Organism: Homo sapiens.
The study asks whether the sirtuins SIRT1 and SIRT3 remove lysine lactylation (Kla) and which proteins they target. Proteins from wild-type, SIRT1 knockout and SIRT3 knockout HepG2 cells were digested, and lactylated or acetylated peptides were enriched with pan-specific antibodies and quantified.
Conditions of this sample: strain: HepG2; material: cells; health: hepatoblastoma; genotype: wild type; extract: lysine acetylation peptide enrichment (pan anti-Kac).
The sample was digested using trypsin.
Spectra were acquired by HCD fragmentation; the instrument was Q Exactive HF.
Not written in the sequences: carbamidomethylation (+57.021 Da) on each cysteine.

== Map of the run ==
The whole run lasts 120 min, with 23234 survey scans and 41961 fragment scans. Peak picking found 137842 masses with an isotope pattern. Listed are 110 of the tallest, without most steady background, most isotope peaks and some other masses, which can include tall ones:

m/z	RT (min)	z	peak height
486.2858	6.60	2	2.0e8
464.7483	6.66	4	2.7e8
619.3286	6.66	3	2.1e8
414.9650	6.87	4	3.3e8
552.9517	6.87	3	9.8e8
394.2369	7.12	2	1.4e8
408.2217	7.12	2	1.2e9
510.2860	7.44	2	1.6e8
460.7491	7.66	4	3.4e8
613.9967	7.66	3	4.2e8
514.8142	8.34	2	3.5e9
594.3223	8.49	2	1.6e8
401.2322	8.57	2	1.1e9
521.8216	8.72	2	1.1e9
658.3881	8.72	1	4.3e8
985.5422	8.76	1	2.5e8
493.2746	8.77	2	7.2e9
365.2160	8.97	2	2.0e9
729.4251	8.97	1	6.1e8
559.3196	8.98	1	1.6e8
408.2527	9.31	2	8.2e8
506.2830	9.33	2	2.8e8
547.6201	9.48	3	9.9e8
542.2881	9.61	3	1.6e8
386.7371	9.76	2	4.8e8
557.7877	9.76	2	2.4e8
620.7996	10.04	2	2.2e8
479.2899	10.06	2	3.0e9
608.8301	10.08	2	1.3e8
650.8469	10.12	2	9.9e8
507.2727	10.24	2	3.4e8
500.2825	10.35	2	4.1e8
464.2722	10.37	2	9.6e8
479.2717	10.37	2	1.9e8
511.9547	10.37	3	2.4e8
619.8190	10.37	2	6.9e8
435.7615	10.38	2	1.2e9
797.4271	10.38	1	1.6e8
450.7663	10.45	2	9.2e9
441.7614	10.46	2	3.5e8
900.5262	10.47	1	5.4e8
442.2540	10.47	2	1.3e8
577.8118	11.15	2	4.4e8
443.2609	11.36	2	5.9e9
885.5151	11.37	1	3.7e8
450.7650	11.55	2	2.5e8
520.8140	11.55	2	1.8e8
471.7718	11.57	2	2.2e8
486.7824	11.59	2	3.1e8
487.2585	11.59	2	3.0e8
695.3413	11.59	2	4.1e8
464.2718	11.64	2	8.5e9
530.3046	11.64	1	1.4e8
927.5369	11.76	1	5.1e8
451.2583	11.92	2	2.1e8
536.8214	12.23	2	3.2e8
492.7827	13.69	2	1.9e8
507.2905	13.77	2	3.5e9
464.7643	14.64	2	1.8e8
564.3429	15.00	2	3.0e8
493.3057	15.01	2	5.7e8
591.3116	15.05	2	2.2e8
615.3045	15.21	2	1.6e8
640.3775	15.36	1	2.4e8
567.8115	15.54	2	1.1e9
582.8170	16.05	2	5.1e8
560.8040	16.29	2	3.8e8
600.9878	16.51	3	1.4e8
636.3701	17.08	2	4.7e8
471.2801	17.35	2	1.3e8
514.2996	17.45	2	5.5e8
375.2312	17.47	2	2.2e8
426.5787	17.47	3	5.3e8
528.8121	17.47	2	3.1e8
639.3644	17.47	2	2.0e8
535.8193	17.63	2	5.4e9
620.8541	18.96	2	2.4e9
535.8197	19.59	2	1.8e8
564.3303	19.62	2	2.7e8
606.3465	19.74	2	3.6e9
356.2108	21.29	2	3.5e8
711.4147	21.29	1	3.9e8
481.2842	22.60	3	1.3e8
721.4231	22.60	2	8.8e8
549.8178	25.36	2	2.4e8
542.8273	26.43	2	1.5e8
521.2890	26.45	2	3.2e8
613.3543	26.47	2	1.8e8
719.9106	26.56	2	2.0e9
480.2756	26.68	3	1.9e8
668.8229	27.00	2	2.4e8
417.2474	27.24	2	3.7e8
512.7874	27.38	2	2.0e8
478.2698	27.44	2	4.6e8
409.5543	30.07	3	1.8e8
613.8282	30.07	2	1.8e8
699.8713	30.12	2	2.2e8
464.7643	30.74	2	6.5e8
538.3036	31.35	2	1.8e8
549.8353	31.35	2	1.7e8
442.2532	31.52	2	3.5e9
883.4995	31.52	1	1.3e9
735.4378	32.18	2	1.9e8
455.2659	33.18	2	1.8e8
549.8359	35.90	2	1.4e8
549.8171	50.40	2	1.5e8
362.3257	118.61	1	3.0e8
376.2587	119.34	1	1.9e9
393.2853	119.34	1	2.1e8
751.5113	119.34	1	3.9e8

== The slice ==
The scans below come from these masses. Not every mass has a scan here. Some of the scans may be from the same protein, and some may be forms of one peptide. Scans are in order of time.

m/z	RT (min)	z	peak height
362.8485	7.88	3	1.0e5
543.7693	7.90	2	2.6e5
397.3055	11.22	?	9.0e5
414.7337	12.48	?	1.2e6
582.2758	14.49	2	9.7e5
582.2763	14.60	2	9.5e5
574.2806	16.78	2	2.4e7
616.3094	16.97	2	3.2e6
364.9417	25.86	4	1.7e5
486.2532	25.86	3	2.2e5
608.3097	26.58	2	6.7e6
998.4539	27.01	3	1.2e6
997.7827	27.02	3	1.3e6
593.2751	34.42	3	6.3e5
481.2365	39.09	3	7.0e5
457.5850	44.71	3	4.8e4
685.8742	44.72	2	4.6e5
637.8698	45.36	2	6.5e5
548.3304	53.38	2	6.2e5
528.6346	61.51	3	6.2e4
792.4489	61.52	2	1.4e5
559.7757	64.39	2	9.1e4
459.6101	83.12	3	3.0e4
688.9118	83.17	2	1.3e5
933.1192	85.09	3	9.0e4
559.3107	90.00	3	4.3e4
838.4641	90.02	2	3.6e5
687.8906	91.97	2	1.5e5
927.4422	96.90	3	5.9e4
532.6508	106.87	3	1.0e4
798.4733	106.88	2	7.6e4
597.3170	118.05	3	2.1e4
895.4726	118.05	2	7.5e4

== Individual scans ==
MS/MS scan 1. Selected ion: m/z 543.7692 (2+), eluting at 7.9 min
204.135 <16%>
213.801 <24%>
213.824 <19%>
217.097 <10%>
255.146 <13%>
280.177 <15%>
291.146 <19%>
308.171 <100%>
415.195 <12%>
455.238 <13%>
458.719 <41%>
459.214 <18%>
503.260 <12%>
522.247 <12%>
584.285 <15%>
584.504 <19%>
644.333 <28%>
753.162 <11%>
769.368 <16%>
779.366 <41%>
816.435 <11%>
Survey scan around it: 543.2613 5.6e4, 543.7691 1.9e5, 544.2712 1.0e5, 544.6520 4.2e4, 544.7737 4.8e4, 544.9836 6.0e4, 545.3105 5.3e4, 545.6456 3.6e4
Interpretation: K[+42.0106]HFEANNGK - fairly confident
From: Leucine--tRNA ligase, cytoplasmic (LARS1, Q9P2J5)
Annotated peaks:
m/z 308.171: b2
m/z 458.719: y8++
m/z 779.366: y7
m/z 291.146: b2-NH3
m/z 769.368: b6
m/z 204.135: y2
m/z 280.177: a2
m/z 584.285: b4
m/z 455.238: b3
m/z 503.260: y5
m/z 415.195: y4-NH3

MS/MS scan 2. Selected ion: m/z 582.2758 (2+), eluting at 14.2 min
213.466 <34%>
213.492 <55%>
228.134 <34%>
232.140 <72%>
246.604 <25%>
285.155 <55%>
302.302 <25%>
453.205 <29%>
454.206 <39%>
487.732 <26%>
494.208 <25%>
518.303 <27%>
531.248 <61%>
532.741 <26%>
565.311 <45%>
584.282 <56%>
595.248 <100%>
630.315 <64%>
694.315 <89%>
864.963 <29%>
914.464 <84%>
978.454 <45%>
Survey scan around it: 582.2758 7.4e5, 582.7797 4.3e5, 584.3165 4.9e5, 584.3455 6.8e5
Interpretation: NAGGK[+42.0106]VTM[+15.9949]DGR - confident
From: Protein phosphatase 1G (PPM1G, O15355)
Annotated peaks:
m/z 595.248: y5
m/z 694.315: y6
m/z 914.464: y9-CH4SO
m/z 232.140: y2
m/z 630.315: y6-CH4SO
m/z 531.248: y5-CH4SO
m/z 285.155: b6++
m/z 978.454: y9
m/z 453.205: b5-NH3
m/z 494.208: y4

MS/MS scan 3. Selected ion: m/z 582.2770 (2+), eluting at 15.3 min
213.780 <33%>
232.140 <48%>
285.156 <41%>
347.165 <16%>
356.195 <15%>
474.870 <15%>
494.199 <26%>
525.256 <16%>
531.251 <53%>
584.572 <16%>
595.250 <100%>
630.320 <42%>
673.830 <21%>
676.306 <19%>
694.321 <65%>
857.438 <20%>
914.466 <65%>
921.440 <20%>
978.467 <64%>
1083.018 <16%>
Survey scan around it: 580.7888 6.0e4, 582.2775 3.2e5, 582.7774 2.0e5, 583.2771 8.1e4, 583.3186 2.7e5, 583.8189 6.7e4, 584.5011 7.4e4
Same precursor as scan 2. Recurring here: that scan's b6++, y2, y4, y5, y6 and y9.
Interpretation: NAGGK[+42.0106]VTM[+15.9949]DGR - confident
From: Protein phosphatase 1G (PPM1G, O15355)
Annotated peaks:
m/z 595.250: y5
m/z 694.321: y6
m/z 914.466: y9-CH4SO
m/z 978.467: y9
m/z 531.251: y5-CH4SO
m/z 232.140: y2
m/z 630.320: y6-CH4SO
m/z 285.156: b6++
m/z 494.199: y4
m/z 921.440: y8
m/z 676.306: y6-H2O
m/z 347.165: y3
m/z 525.256: y10++
m/z 356.195: internal-AGGK[+42.0106]

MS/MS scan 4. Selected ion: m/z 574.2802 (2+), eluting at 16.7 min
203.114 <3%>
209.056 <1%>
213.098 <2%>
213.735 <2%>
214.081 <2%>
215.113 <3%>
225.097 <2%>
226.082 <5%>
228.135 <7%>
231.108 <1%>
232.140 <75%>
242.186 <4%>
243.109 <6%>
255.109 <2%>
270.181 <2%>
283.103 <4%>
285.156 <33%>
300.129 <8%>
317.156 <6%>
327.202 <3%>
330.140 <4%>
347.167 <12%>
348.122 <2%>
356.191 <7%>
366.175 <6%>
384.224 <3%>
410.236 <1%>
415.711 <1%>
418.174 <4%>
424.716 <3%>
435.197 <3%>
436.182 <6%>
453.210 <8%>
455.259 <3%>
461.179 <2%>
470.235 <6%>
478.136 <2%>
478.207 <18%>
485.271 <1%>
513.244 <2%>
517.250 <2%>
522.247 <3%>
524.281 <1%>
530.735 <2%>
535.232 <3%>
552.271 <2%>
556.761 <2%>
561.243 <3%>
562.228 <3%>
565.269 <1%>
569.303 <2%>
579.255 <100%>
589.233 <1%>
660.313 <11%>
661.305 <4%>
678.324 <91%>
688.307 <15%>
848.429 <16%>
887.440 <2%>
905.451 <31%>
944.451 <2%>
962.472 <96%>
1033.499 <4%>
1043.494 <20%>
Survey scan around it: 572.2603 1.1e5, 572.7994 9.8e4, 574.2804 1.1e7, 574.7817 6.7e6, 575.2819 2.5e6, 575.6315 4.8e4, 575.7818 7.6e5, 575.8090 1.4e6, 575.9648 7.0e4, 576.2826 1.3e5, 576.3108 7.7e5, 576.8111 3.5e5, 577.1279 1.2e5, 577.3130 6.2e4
Against scan 2, the neutral mass is about 15.99 Da lighter. The peaks in common include that scan's b6++ and y2. Shifted by that mass: that scan's y4 to 478.207, y5 to 579.255, y6 to 678.324, y9 to 962.472.
Interpretation: NAGGK[+42.0106]VTMDGR - confident
From: Protein phosphatase 1G (PPM1G, O15355)
Annotated peaks:
m/z 579.255: y5
m/z 962.472: y9
m/z 678.324: y6
m/z 232.140: y2
m/z 285.156: b6++
m/z 905.451: y8
m/z 478.207: y4
m/z 848.429: y7
m/z 347.167: y3
m/z 660.313: y6-H2O
m/z 300.129: b4
m/z 453.210: b5-NH3
m/z 356.191: internal-AGGK[+42.0106]
m/z 228.135: internal-GK[+42.0106]
m/z 243.109: b3
m/z 470.235: b5
m/z 226.082: b3-NH3
m/z 330.140: y3-NH3
m/z 283.103: b4-NH3
m/z 242.186: internal-K[+42.0106]V-CO
m/z 1033.499: y10
m/z 562.228: y5-NH3
m/z 561.243: y5-H2O
m/z 215.113: a3
m/z 327.202: internal-GK[+42.0106]V
m/z 424.716: y7++
m/z 384.224: internal-GGK[+42.0106]V
m/z 569.303: b6
m/z 225.097: b3-H2O
m/z 887.440: y8-H2O
m/z 270.181: internal-K[+42.0106]V
m/z 552.271: b6-NH3
m/z 348.122: internal-TMD
m/z 461.179: y4-NH3
m/z 565.269: precursor-H2O++
m/z 415.711: y7-H2O++

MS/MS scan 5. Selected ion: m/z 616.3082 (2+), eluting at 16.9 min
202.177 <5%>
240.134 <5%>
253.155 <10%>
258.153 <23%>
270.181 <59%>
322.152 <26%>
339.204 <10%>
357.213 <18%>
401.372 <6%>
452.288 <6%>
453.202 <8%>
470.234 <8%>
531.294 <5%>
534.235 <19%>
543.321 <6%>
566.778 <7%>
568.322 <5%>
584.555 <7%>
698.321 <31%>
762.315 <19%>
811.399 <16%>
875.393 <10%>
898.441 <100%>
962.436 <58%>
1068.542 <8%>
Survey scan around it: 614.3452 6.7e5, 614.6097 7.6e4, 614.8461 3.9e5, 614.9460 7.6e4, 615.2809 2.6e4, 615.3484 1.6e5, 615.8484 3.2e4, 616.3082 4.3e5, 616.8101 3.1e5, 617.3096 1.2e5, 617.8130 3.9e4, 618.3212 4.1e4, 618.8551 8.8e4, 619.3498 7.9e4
Interpretation: VK[+42.0106]SINNPDM[+15.9949]R - confident
From: ATP-citrate synthase (ACLY, P53396)
Annotated peaks:
m/z 898.441: y8-CH4SO
m/z 270.181: b2
m/z 962.436: y8
m/z 698.321: y6-CH4SO
m/z 322.152: y2
m/z 258.153: y2-CH4SO
m/z 534.235: y4
m/z 762.315: y6
m/z 357.213: b3
m/z 811.399: y7-CH4SO
m/z 253.155: b2-NH3
m/z 875.393: y7
m/z 339.204: b3-H2O
m/z 470.234: y4-CH4SO
m/z 1068.542: y9-CH4SO
m/z 566.778: y9++
m/z 452.288: b4-H2O

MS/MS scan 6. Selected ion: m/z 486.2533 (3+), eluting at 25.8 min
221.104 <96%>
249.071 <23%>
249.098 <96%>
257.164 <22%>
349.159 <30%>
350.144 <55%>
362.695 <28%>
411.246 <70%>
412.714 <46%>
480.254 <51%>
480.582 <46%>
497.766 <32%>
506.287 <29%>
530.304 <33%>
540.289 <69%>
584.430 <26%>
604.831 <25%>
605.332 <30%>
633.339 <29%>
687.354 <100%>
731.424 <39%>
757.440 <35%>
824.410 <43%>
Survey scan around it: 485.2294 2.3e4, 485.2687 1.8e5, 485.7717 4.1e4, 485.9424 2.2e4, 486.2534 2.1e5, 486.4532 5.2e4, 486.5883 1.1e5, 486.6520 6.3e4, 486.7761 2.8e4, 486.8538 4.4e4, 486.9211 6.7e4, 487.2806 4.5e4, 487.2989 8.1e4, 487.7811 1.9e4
Interpretation: [-17.0265]-QHTLK[+42.0106]HFEHVR - confident
From: Amyloid-beta precursor protein (APP, P05067)
Annotated peaks:
m/z 687.354: y5
m/z 221.104: a2
m/z 249.098: b2
m/z 411.246: y3
m/z 540.289: y4
m/z 350.144: b3
m/z 480.254: precursor-H2O+++
m/z 412.714: y6++
m/z 480.582: precursor-NH3+++
m/z 824.410: y6
m/z 497.766: y7++
m/z 605.332: y9++ M+1
m/z 633.339: b5
m/z 604.831: y9++
m/z 257.164: y2-NH3

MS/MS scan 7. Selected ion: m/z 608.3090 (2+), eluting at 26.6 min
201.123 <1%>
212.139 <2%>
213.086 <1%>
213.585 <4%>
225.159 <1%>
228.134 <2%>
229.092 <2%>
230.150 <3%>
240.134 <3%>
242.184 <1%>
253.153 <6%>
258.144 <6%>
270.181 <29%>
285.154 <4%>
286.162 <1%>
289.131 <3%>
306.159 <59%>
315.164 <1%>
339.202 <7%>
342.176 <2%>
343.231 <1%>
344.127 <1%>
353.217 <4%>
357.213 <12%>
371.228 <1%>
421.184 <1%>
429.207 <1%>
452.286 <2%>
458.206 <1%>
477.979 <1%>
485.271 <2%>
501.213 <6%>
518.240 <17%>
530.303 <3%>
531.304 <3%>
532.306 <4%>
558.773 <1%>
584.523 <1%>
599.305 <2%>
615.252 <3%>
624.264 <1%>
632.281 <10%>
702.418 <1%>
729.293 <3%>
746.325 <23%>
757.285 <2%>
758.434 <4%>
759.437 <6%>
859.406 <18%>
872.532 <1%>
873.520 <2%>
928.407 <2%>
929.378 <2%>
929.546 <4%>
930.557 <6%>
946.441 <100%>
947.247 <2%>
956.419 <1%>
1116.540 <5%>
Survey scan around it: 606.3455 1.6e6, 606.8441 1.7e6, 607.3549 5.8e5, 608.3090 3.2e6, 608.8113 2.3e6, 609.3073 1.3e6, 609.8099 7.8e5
Relative to scan 5, the neutral mass is about 16.00 Da lighter. Recurring here: scan 5's b2 and b3. Moved by the same mass: scan 5's y2 to 306.159, y4 to 518.240, y6 to 746.325, y7 to 859.406, y8 to 946.441.
Interpretation: VK[+42.0106]SINNPDMR - confident
From: ATP-citrate synthase (ACLY, P53396)
Annotated peaks:
m/z 946.441: y8
m/z 306.159: y2
m/z 270.181: b2
m/z 746.325: y6
m/z 859.406: y7
m/z 518.240: y4
m/z 357.213: b3
m/z 632.281: y5
m/z 339.202: b3-H2O
m/z 258.144: internal-K[+42.0106]S
m/z 501.213: y4-NH3
m/z 253.153: b2-NH3
m/z 1116.540: y9
m/z 353.217: internal-K[+42.0106]SI-H2O
m/z 289.131: y2-NH3
m/z 729.293: y6-NH3
m/z 230.150: internal-K[+42.0106]S-CO
m/z 240.134: internal-K[+42.0106]S-H2O
m/z 615.252: y5-NH3
m/z 342.176: internal-INN
m/z 452.286: b4-H2O
m/z 599.305: precursor-H2O++
m/z 229.092: internal-NN
m/z 228.134: internal-IN
m/z 485.271: internal-K[+42.0106]SIN
m/z 421.184: y3
m/z 429.207: internal-SINN
m/z 201.123: internal-SI
m/z 558.773: y9++
m/z 371.228: internal-K[+42.0106]SI
m/z 344.127: internal-PDM
m/z 315.164: internal-SIN
m/z 242.184: a2
m/z 213.086: internal-PD

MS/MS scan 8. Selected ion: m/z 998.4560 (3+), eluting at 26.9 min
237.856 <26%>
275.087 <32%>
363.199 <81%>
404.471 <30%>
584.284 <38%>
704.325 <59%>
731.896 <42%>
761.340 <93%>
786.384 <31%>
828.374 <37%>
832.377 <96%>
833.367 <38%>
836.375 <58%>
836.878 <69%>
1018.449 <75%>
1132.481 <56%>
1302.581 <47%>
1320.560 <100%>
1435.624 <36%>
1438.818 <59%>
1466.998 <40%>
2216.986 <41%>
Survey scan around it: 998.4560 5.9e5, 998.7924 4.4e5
Interpretation: GPPHSK[+42.0106]SGGGTGEEPGSQGLNGEAGPEDSTR at M+2 - fairly confident
From: Protein phosphatase 1G (PPM1G, O15355)
Annotated peaks:
m/z 1320.560: b14
m/z 832.377: y8
m/z 761.340: y7
m/z 363.199: y3
m/z 1018.449: y10
m/z 836.878: b18-NH3++
m/z 704.325: y6
m/z 836.375: y17++
m/z 1132.481: y11
m/z 1302.581: y13

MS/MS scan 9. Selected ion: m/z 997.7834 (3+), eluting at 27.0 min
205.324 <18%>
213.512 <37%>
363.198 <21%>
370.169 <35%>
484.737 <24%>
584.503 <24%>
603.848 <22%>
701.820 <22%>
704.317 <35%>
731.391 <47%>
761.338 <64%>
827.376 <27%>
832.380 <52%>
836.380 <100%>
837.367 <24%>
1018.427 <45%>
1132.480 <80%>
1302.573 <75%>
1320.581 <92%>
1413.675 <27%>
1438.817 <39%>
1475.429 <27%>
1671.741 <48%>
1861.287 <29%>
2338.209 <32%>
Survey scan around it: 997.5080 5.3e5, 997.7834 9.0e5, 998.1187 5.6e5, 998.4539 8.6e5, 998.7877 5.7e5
Interpretation: GPPHSK[+42.0106]SGGGTGEEPGSQGLNGEAGPEDSTR - fairly confident
From: Protein phosphatase 1G (PPM1G, O15355)
Annotated peaks:
m/z 836.380: y17++
m/z 1320.581: b14
m/z 1132.480: y11
m/z 1302.573: y13
m/z 761.338: y7
m/z 832.380: y8
m/z 1671.741: y17
m/z 1018.427: y10
m/z 704.317: y6
m/z 370.169: internal-PGSQ
m/z 827.376: y17-H2O++
m/z 363.198: y3

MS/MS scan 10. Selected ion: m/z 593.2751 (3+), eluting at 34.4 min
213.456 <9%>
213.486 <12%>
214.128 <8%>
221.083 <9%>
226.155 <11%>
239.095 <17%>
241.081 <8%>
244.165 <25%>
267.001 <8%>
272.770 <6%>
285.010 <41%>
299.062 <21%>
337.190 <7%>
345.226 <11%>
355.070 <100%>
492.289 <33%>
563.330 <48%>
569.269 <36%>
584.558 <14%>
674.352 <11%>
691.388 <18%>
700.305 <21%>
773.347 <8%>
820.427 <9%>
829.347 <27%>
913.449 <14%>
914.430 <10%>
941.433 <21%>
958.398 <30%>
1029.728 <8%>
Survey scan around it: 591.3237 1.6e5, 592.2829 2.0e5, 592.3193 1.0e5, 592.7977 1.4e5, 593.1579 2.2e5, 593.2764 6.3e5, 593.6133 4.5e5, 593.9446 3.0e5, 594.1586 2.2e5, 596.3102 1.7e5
Interpretation: RPAEDMEEEQAFK[+42.0106]R - confident
From: Heterogeneous nuclear ribonucleoprotein K (HNRNPK, P61978)
Annotated peaks:
m/z 563.330: y4
m/z 569.269: b5
m/z 492.289: y3
m/z 958.398: b8
m/z 829.347: b7
m/z 700.305: b6
m/z 691.388: y5
m/z 345.226: y2
m/z 674.352: y5-NH3
m/z 820.427: y6

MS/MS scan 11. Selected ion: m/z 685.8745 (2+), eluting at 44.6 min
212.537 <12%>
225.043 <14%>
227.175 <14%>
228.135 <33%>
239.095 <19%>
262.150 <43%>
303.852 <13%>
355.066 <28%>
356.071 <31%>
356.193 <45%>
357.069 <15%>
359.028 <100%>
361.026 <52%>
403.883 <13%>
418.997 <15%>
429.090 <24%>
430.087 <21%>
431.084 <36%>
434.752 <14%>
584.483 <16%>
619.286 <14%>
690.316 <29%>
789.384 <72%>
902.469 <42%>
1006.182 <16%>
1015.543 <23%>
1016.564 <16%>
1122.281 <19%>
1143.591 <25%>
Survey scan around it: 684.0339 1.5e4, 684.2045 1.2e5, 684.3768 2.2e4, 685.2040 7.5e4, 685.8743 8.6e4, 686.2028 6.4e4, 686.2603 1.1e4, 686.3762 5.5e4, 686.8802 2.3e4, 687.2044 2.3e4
Interpretation: GK[+42.0106]QLIVANAGDSR - fairly confident; or [+42.0106]-GKQLIVANAGDSR - doubtful
Too few site-determining ions to place the modification firmly.
From: Protein phosphatase 1G (PPM1G, O15355)
Annotated peaks, taking the likeliest candidate:
m/z 789.384: y8
m/z 356.193: b3
m/z 262.150: y2
m/z 902.469: y9
m/z 228.135: b2
m/z 690.316: y7
m/z 1143.591: y11
m/z 1015.543: y10
m/z 227.175: internal-LI
m/z 619.286: y6

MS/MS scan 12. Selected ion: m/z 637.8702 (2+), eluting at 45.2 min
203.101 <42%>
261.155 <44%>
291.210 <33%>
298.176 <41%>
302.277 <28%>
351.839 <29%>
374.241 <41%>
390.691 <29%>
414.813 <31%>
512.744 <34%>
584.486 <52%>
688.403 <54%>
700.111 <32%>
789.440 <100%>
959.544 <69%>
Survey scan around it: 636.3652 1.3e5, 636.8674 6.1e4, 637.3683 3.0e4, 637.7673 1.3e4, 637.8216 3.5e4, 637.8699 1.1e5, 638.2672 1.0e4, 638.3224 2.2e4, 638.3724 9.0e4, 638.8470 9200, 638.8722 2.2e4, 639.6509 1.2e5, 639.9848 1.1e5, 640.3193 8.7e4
Interpretation: TTIK[+42.0106]TGASVLNK - confident
From: ATP-dependent RNA helicase DDX1 (DDX1, Q92499)
Annotated peaks:
m/z 789.440: y8
m/z 959.544: y9
m/z 688.403: y7
m/z 261.155: y2
m/z 203.101: b2
m/z 298.176: b3-H2O
m/z 374.241: y3

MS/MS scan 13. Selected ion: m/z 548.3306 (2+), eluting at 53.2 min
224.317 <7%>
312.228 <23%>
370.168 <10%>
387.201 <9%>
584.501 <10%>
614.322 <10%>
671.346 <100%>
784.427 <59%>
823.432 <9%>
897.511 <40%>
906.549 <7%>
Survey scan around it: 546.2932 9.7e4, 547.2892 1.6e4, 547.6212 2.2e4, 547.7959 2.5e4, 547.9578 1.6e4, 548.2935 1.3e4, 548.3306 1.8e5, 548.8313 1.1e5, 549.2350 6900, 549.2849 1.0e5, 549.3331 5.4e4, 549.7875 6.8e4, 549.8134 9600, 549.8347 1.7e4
Interpretation: VVLIGGK[+42.0106]PDR - confident
From: Heterogeneous nuclear ribonucleoprotein K (HNRNPK, P61978)
Annotated peaks:
m/z 671.346: y6
m/z 784.427: y7
m/z 897.511: y8
m/z 312.228: b3
m/z 370.168: y3-NH3
m/z 614.322: y5
m/z 387.201: y3

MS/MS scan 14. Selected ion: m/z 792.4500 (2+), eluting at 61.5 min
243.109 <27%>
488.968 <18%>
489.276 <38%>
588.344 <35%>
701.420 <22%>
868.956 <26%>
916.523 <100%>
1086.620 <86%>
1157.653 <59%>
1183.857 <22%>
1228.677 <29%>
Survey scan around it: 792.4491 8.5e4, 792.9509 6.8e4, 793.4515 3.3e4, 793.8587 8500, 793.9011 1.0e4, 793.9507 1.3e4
Interpretation: AIGNAAK[+42.0106]SQIVTNVR - confident
From: Heat shock 70 kDa protein 4L (HSPA4L, O95757)
Annotated peaks:
m/z 916.523: y8
m/z 1086.620: y9
m/z 1157.653: y10
m/z 489.276: y4
m/z 588.344: y5
m/z 1228.677: y11
m/z 243.109: internal-GNA
m/z 701.420: y6

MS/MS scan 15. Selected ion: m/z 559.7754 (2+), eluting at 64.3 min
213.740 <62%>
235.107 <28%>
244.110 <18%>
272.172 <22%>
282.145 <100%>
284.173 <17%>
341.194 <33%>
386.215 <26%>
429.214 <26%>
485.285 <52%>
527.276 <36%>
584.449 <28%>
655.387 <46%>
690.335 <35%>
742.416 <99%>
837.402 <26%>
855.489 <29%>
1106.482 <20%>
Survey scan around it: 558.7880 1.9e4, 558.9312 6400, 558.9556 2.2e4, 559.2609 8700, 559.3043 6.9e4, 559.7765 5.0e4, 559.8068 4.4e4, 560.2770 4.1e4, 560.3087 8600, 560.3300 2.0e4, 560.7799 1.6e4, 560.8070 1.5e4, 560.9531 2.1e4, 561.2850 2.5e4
Interpretation: [-17.0265]-QK[+42.0106]FYWGHK - confident
From: ATP-citrate synthase (ACLY, P53396)
Annotated peaks:
m/z 282.145: b2
m/z 527.276: y4
m/z 690.335: y5
m/z 341.194: y3
m/z 429.214: b3
m/z 837.402: y6
m/z 284.173: y2

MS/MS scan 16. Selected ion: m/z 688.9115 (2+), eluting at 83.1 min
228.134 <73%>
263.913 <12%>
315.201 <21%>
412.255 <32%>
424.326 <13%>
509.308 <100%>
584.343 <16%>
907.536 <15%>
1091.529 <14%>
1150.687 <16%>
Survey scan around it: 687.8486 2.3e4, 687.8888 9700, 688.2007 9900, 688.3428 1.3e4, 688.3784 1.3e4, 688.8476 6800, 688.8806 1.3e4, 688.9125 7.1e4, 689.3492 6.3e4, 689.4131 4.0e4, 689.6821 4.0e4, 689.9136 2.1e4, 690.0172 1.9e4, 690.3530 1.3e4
Interpretation: GK[+42.0106]LEAIITPPPAK - fairly confident; or [+42.0106]-GKLEAIITPPPAK - doubtful
Too few site-determining ions to place the modification firmly.
From: Core histone macro-H2A.1 (MACROH2A1, O75367)
Annotated peaks, taking the likeliest candidate:
m/z 509.308: y5
m/z 228.134: b2
m/z 412.255: y4
m/z 315.201: y3

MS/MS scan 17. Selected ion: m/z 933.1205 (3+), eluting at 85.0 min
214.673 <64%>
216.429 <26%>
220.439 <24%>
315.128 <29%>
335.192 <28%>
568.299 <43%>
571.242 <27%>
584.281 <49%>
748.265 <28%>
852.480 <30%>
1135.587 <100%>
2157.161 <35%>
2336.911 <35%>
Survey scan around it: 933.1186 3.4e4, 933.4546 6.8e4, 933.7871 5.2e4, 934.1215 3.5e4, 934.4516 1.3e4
Interpretation: QGEVSK[+42.0106]AASADSTTEGTPADGFTVLSTK - tentative
From: Core histone macro-H2A.1 (MACROH2A1, O75367), if the peptide is right
Annotated peaks:
m/z 1135.587: y11
m/z 568.299: y11++
m/z 852.480: y8
m/z 315.128: b3
m/z 335.192: y3

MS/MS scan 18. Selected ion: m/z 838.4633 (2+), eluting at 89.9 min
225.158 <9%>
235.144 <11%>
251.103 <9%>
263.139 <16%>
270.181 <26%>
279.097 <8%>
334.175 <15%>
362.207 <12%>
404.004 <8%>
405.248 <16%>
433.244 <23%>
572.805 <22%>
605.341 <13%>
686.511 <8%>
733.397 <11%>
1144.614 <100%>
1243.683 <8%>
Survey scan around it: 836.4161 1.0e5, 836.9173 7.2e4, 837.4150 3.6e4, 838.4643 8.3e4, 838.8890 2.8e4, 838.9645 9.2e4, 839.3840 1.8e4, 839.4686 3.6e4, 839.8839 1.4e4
Interpretation: VAVYVPGSK[+42.0106]GAPSFVR - fairly confident
From: Eukaryotic translation initiation factor 2A (EIF2A, Q9BY44)
Annotated peaks:
m/z 1144.614: y11
m/z 270.181: b3
m/z 433.244: b4
m/z 572.805: y11++
m/z 263.139: internal-VY
m/z 405.248: a4
m/z 334.175: internal-AVY
m/z 605.341: y5
m/z 362.207: internal-VYV
m/z 235.144: internal-VY-CO
m/z 733.397: y7
m/z 1243.683: y12

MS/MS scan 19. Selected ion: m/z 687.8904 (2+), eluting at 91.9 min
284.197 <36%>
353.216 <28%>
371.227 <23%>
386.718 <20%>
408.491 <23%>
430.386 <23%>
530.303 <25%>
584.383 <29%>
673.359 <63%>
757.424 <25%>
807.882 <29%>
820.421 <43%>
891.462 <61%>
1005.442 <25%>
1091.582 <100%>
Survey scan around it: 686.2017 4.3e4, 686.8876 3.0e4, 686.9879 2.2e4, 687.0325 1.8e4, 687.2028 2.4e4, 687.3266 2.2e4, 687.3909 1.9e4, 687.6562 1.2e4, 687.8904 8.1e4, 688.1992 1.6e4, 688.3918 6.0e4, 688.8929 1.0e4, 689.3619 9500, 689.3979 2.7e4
Interpretation: LK[+42.0106]SIAFPSIGSGR - fairly confident
From: Core histone macro-H2A.1 (MACROH2A1, O75367)
Annotated peaks:
m/z 1091.582: y11
m/z 673.359: y7
m/z 891.462: y9
m/z 820.421: y8
m/z 284.197: b2
m/z 353.216: b3-H2O
m/z 371.227: b3

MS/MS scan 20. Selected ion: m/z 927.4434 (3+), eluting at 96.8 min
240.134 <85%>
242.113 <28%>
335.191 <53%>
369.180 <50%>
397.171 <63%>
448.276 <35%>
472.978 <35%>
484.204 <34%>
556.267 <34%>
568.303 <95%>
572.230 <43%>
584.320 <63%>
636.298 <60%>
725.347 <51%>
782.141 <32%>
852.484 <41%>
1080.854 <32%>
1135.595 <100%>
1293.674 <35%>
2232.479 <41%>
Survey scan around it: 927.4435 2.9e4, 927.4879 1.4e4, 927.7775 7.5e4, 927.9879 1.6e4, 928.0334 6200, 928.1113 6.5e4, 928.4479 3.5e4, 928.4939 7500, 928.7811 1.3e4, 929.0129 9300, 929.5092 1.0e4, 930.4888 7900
Interpretation: [-17.0265]-QGEVSK[+42.0106]AASADSTTEGTPADGFTVLSTK - fairly confident
From: Core histone macro-H2A.1 (MACROH2A1, O75367)
Annotated peaks:
m/z 1135.595: y11
m/z 568.303: y11++
m/z 397.171: b4
m/z 636.298: b6-H2O
m/z 335.191: y3
m/z 725.347: b7
m/z 852.484: y8
m/z 448.276: y4
m/z 1293.674: y13
m/z 484.204: b5

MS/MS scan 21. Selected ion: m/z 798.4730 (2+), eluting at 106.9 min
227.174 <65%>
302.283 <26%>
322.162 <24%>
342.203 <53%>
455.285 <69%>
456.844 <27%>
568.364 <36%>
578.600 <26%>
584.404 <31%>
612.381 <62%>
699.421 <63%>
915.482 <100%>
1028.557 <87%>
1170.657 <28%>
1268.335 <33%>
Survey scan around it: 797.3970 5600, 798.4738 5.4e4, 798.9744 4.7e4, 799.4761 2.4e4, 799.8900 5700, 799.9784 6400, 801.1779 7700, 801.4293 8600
Interpretation: IILDLISESPIK[+42.0106]GR - fairly confident
From: Heterogeneous nuclear ribonucleoprotein K (HNRNPK, P61978)
Annotated peaks:
m/z 915.482: y8
m/z 1028.557: y9
m/z 455.285: b4
m/z 227.174: b2
m/z 699.421: y6
m/z 612.381: y5
m/z 342.203: internal-ILD
m/z 568.364: b5

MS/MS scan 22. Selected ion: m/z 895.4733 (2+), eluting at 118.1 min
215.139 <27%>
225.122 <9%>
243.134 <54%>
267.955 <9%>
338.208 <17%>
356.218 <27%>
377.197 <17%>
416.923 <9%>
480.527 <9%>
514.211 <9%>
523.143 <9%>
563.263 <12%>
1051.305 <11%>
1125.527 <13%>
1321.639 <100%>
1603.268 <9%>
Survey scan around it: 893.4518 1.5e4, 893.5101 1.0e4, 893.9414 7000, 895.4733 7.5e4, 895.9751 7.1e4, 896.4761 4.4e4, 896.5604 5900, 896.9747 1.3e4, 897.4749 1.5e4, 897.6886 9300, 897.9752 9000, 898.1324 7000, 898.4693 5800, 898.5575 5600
Interpretation: EILIPVFK[+42.0106]NMADAMR - fairly confident
From: ATP-citrate synthase (ACLY, P53396)
Annotated peaks:
m/z 1321.639: y11
m/z 243.134: b2
m/z 215.139: a2
m/z 356.218: b3
m/z 338.208: b3-H2O
m/z 377.197: y3
m/z 1125.527: y9
m/z 563.263: y5
m/z 225.122: b2-H2O

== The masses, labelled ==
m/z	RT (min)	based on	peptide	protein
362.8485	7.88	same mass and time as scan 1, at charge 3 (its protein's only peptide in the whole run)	K[+42.0106]HFEANNGK	LARS1 (rests on one peptide)
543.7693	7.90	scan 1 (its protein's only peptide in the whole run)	K[+42.0106]HFEANNGK	LARS1 (rests on one peptide)
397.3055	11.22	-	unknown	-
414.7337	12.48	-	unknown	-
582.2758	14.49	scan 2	NAGGK[+42.0106]VTM[+15.9949]DGR	PPM1G
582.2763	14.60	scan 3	NAGGK[+42.0106]VTM[+15.9949]DGR	PPM1G
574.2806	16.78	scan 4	NAGGK[+42.0106]VTMDGR	PPM1G
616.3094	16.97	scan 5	VK[+42.0106]SINNPDM[+15.9949]R	ACLY
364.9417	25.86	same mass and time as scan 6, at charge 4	[-17.0265]-QHTLK[+42.0106]HFEHVR	APP
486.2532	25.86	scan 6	[-17.0265]-QHTLK[+42.0106]HFEHVR	APP
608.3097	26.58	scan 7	VK[+42.0106]SINNPDMR	ACLY
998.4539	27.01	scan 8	GPPHSK[+42.0106]SGGGTGEEPGSQGLNGEAGPEDSTR at M+2	PPM1G
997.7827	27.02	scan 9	GPPHSK[+42.0106]SGGGTGEEPGSQGLNGEAGPEDSTR	PPM1G
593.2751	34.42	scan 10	RPAEDMEEEQAFK[+42.0106]R	HNRNPK
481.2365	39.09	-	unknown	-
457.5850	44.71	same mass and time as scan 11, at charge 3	GK[+42.0106]QLIVANAGDSR (site uncertain)	PPM1G
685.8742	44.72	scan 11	GK[+42.0106]QLIVANAGDSR (site uncertain)	PPM1G
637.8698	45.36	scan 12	TTIK[+42.0106]TGASVLNK	DDX1
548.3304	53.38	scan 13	VVLIGGK[+42.0106]PDR	HNRNPK
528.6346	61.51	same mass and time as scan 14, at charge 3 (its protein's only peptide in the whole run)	AIGNAAK[+42.0106]SQIVTNVR	HSPA4L (rests on one peptide)
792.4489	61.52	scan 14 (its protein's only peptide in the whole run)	AIGNAAK[+42.0106]SQIVTNVR	HSPA4L (rests on one peptide)
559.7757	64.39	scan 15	[-17.0265]-QK[+42.0106]FYWGHK	ACLY
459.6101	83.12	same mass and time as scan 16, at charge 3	GK[+42.0106]LEAIITPPPAK (site uncertain)	MACROH2A1
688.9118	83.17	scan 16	GK[+42.0106]LEAIITPPPAK (site uncertain)	MACROH2A1
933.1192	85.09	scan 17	QGEVSK[+42.0106]AASADSTTEGTPADGFTVLSTK (uncertain)	MACROH2A1, if the peptide is right
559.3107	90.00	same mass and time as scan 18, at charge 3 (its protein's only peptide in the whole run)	VAVYVPGSK[+42.0106]GAPSFVR	EIF2A (rests on one peptide)
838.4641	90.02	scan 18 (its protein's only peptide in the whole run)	VAVYVPGSK[+42.0106]GAPSFVR	EIF2A (rests on one peptide)
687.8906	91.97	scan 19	LK[+42.0106]SIAFPSIGSGR	MACROH2A1
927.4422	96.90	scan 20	[-17.0265]-QGEVSK[+42.0106]AASADSTTEGTPADGFTVLSTK	MACROH2A1
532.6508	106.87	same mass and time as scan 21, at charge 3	IILDLISESPIK[+42.0106]GR	HNRNPK
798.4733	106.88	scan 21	IILDLISESPIK[+42.0106]GR	HNRNPK
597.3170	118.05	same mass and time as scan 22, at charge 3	EILIPVFK[+42.0106]NMADAMR	ACLY
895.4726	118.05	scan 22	EILIPVFK[+42.0106]NMADAMR	ACLY

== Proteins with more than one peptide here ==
- Scans 2, 3, 4, 8, 9 and 11: 3 peptides of Protein phosphatase 1G (PPM1G, O15355). These scans cover residues 167-197, 338-350 and 379-389 of its 546 residues.
- Scans 5, 7, 15 and 22: 3 peptides of ATP-citrate synthase (ACLY, P53396). These scans cover residues 539-561 and 977-986 of its 1101 residues.
- Scans 10, 13 and 21: 3 peptides of Heterogeneous nuclear ribonucleoprotein K (HNRNPK, P61978). These scans cover residues 22-35, 192-201 and 208-221 of its 463 residues.
- Scans 16, 19 and 20: 3 peptides of Core histone macro-H2A.1 (MACROH2A1, O75367). These scans cover residues 122-134, 162-189 and 303-315 of its 369 residues. Scan 17 may belong here too.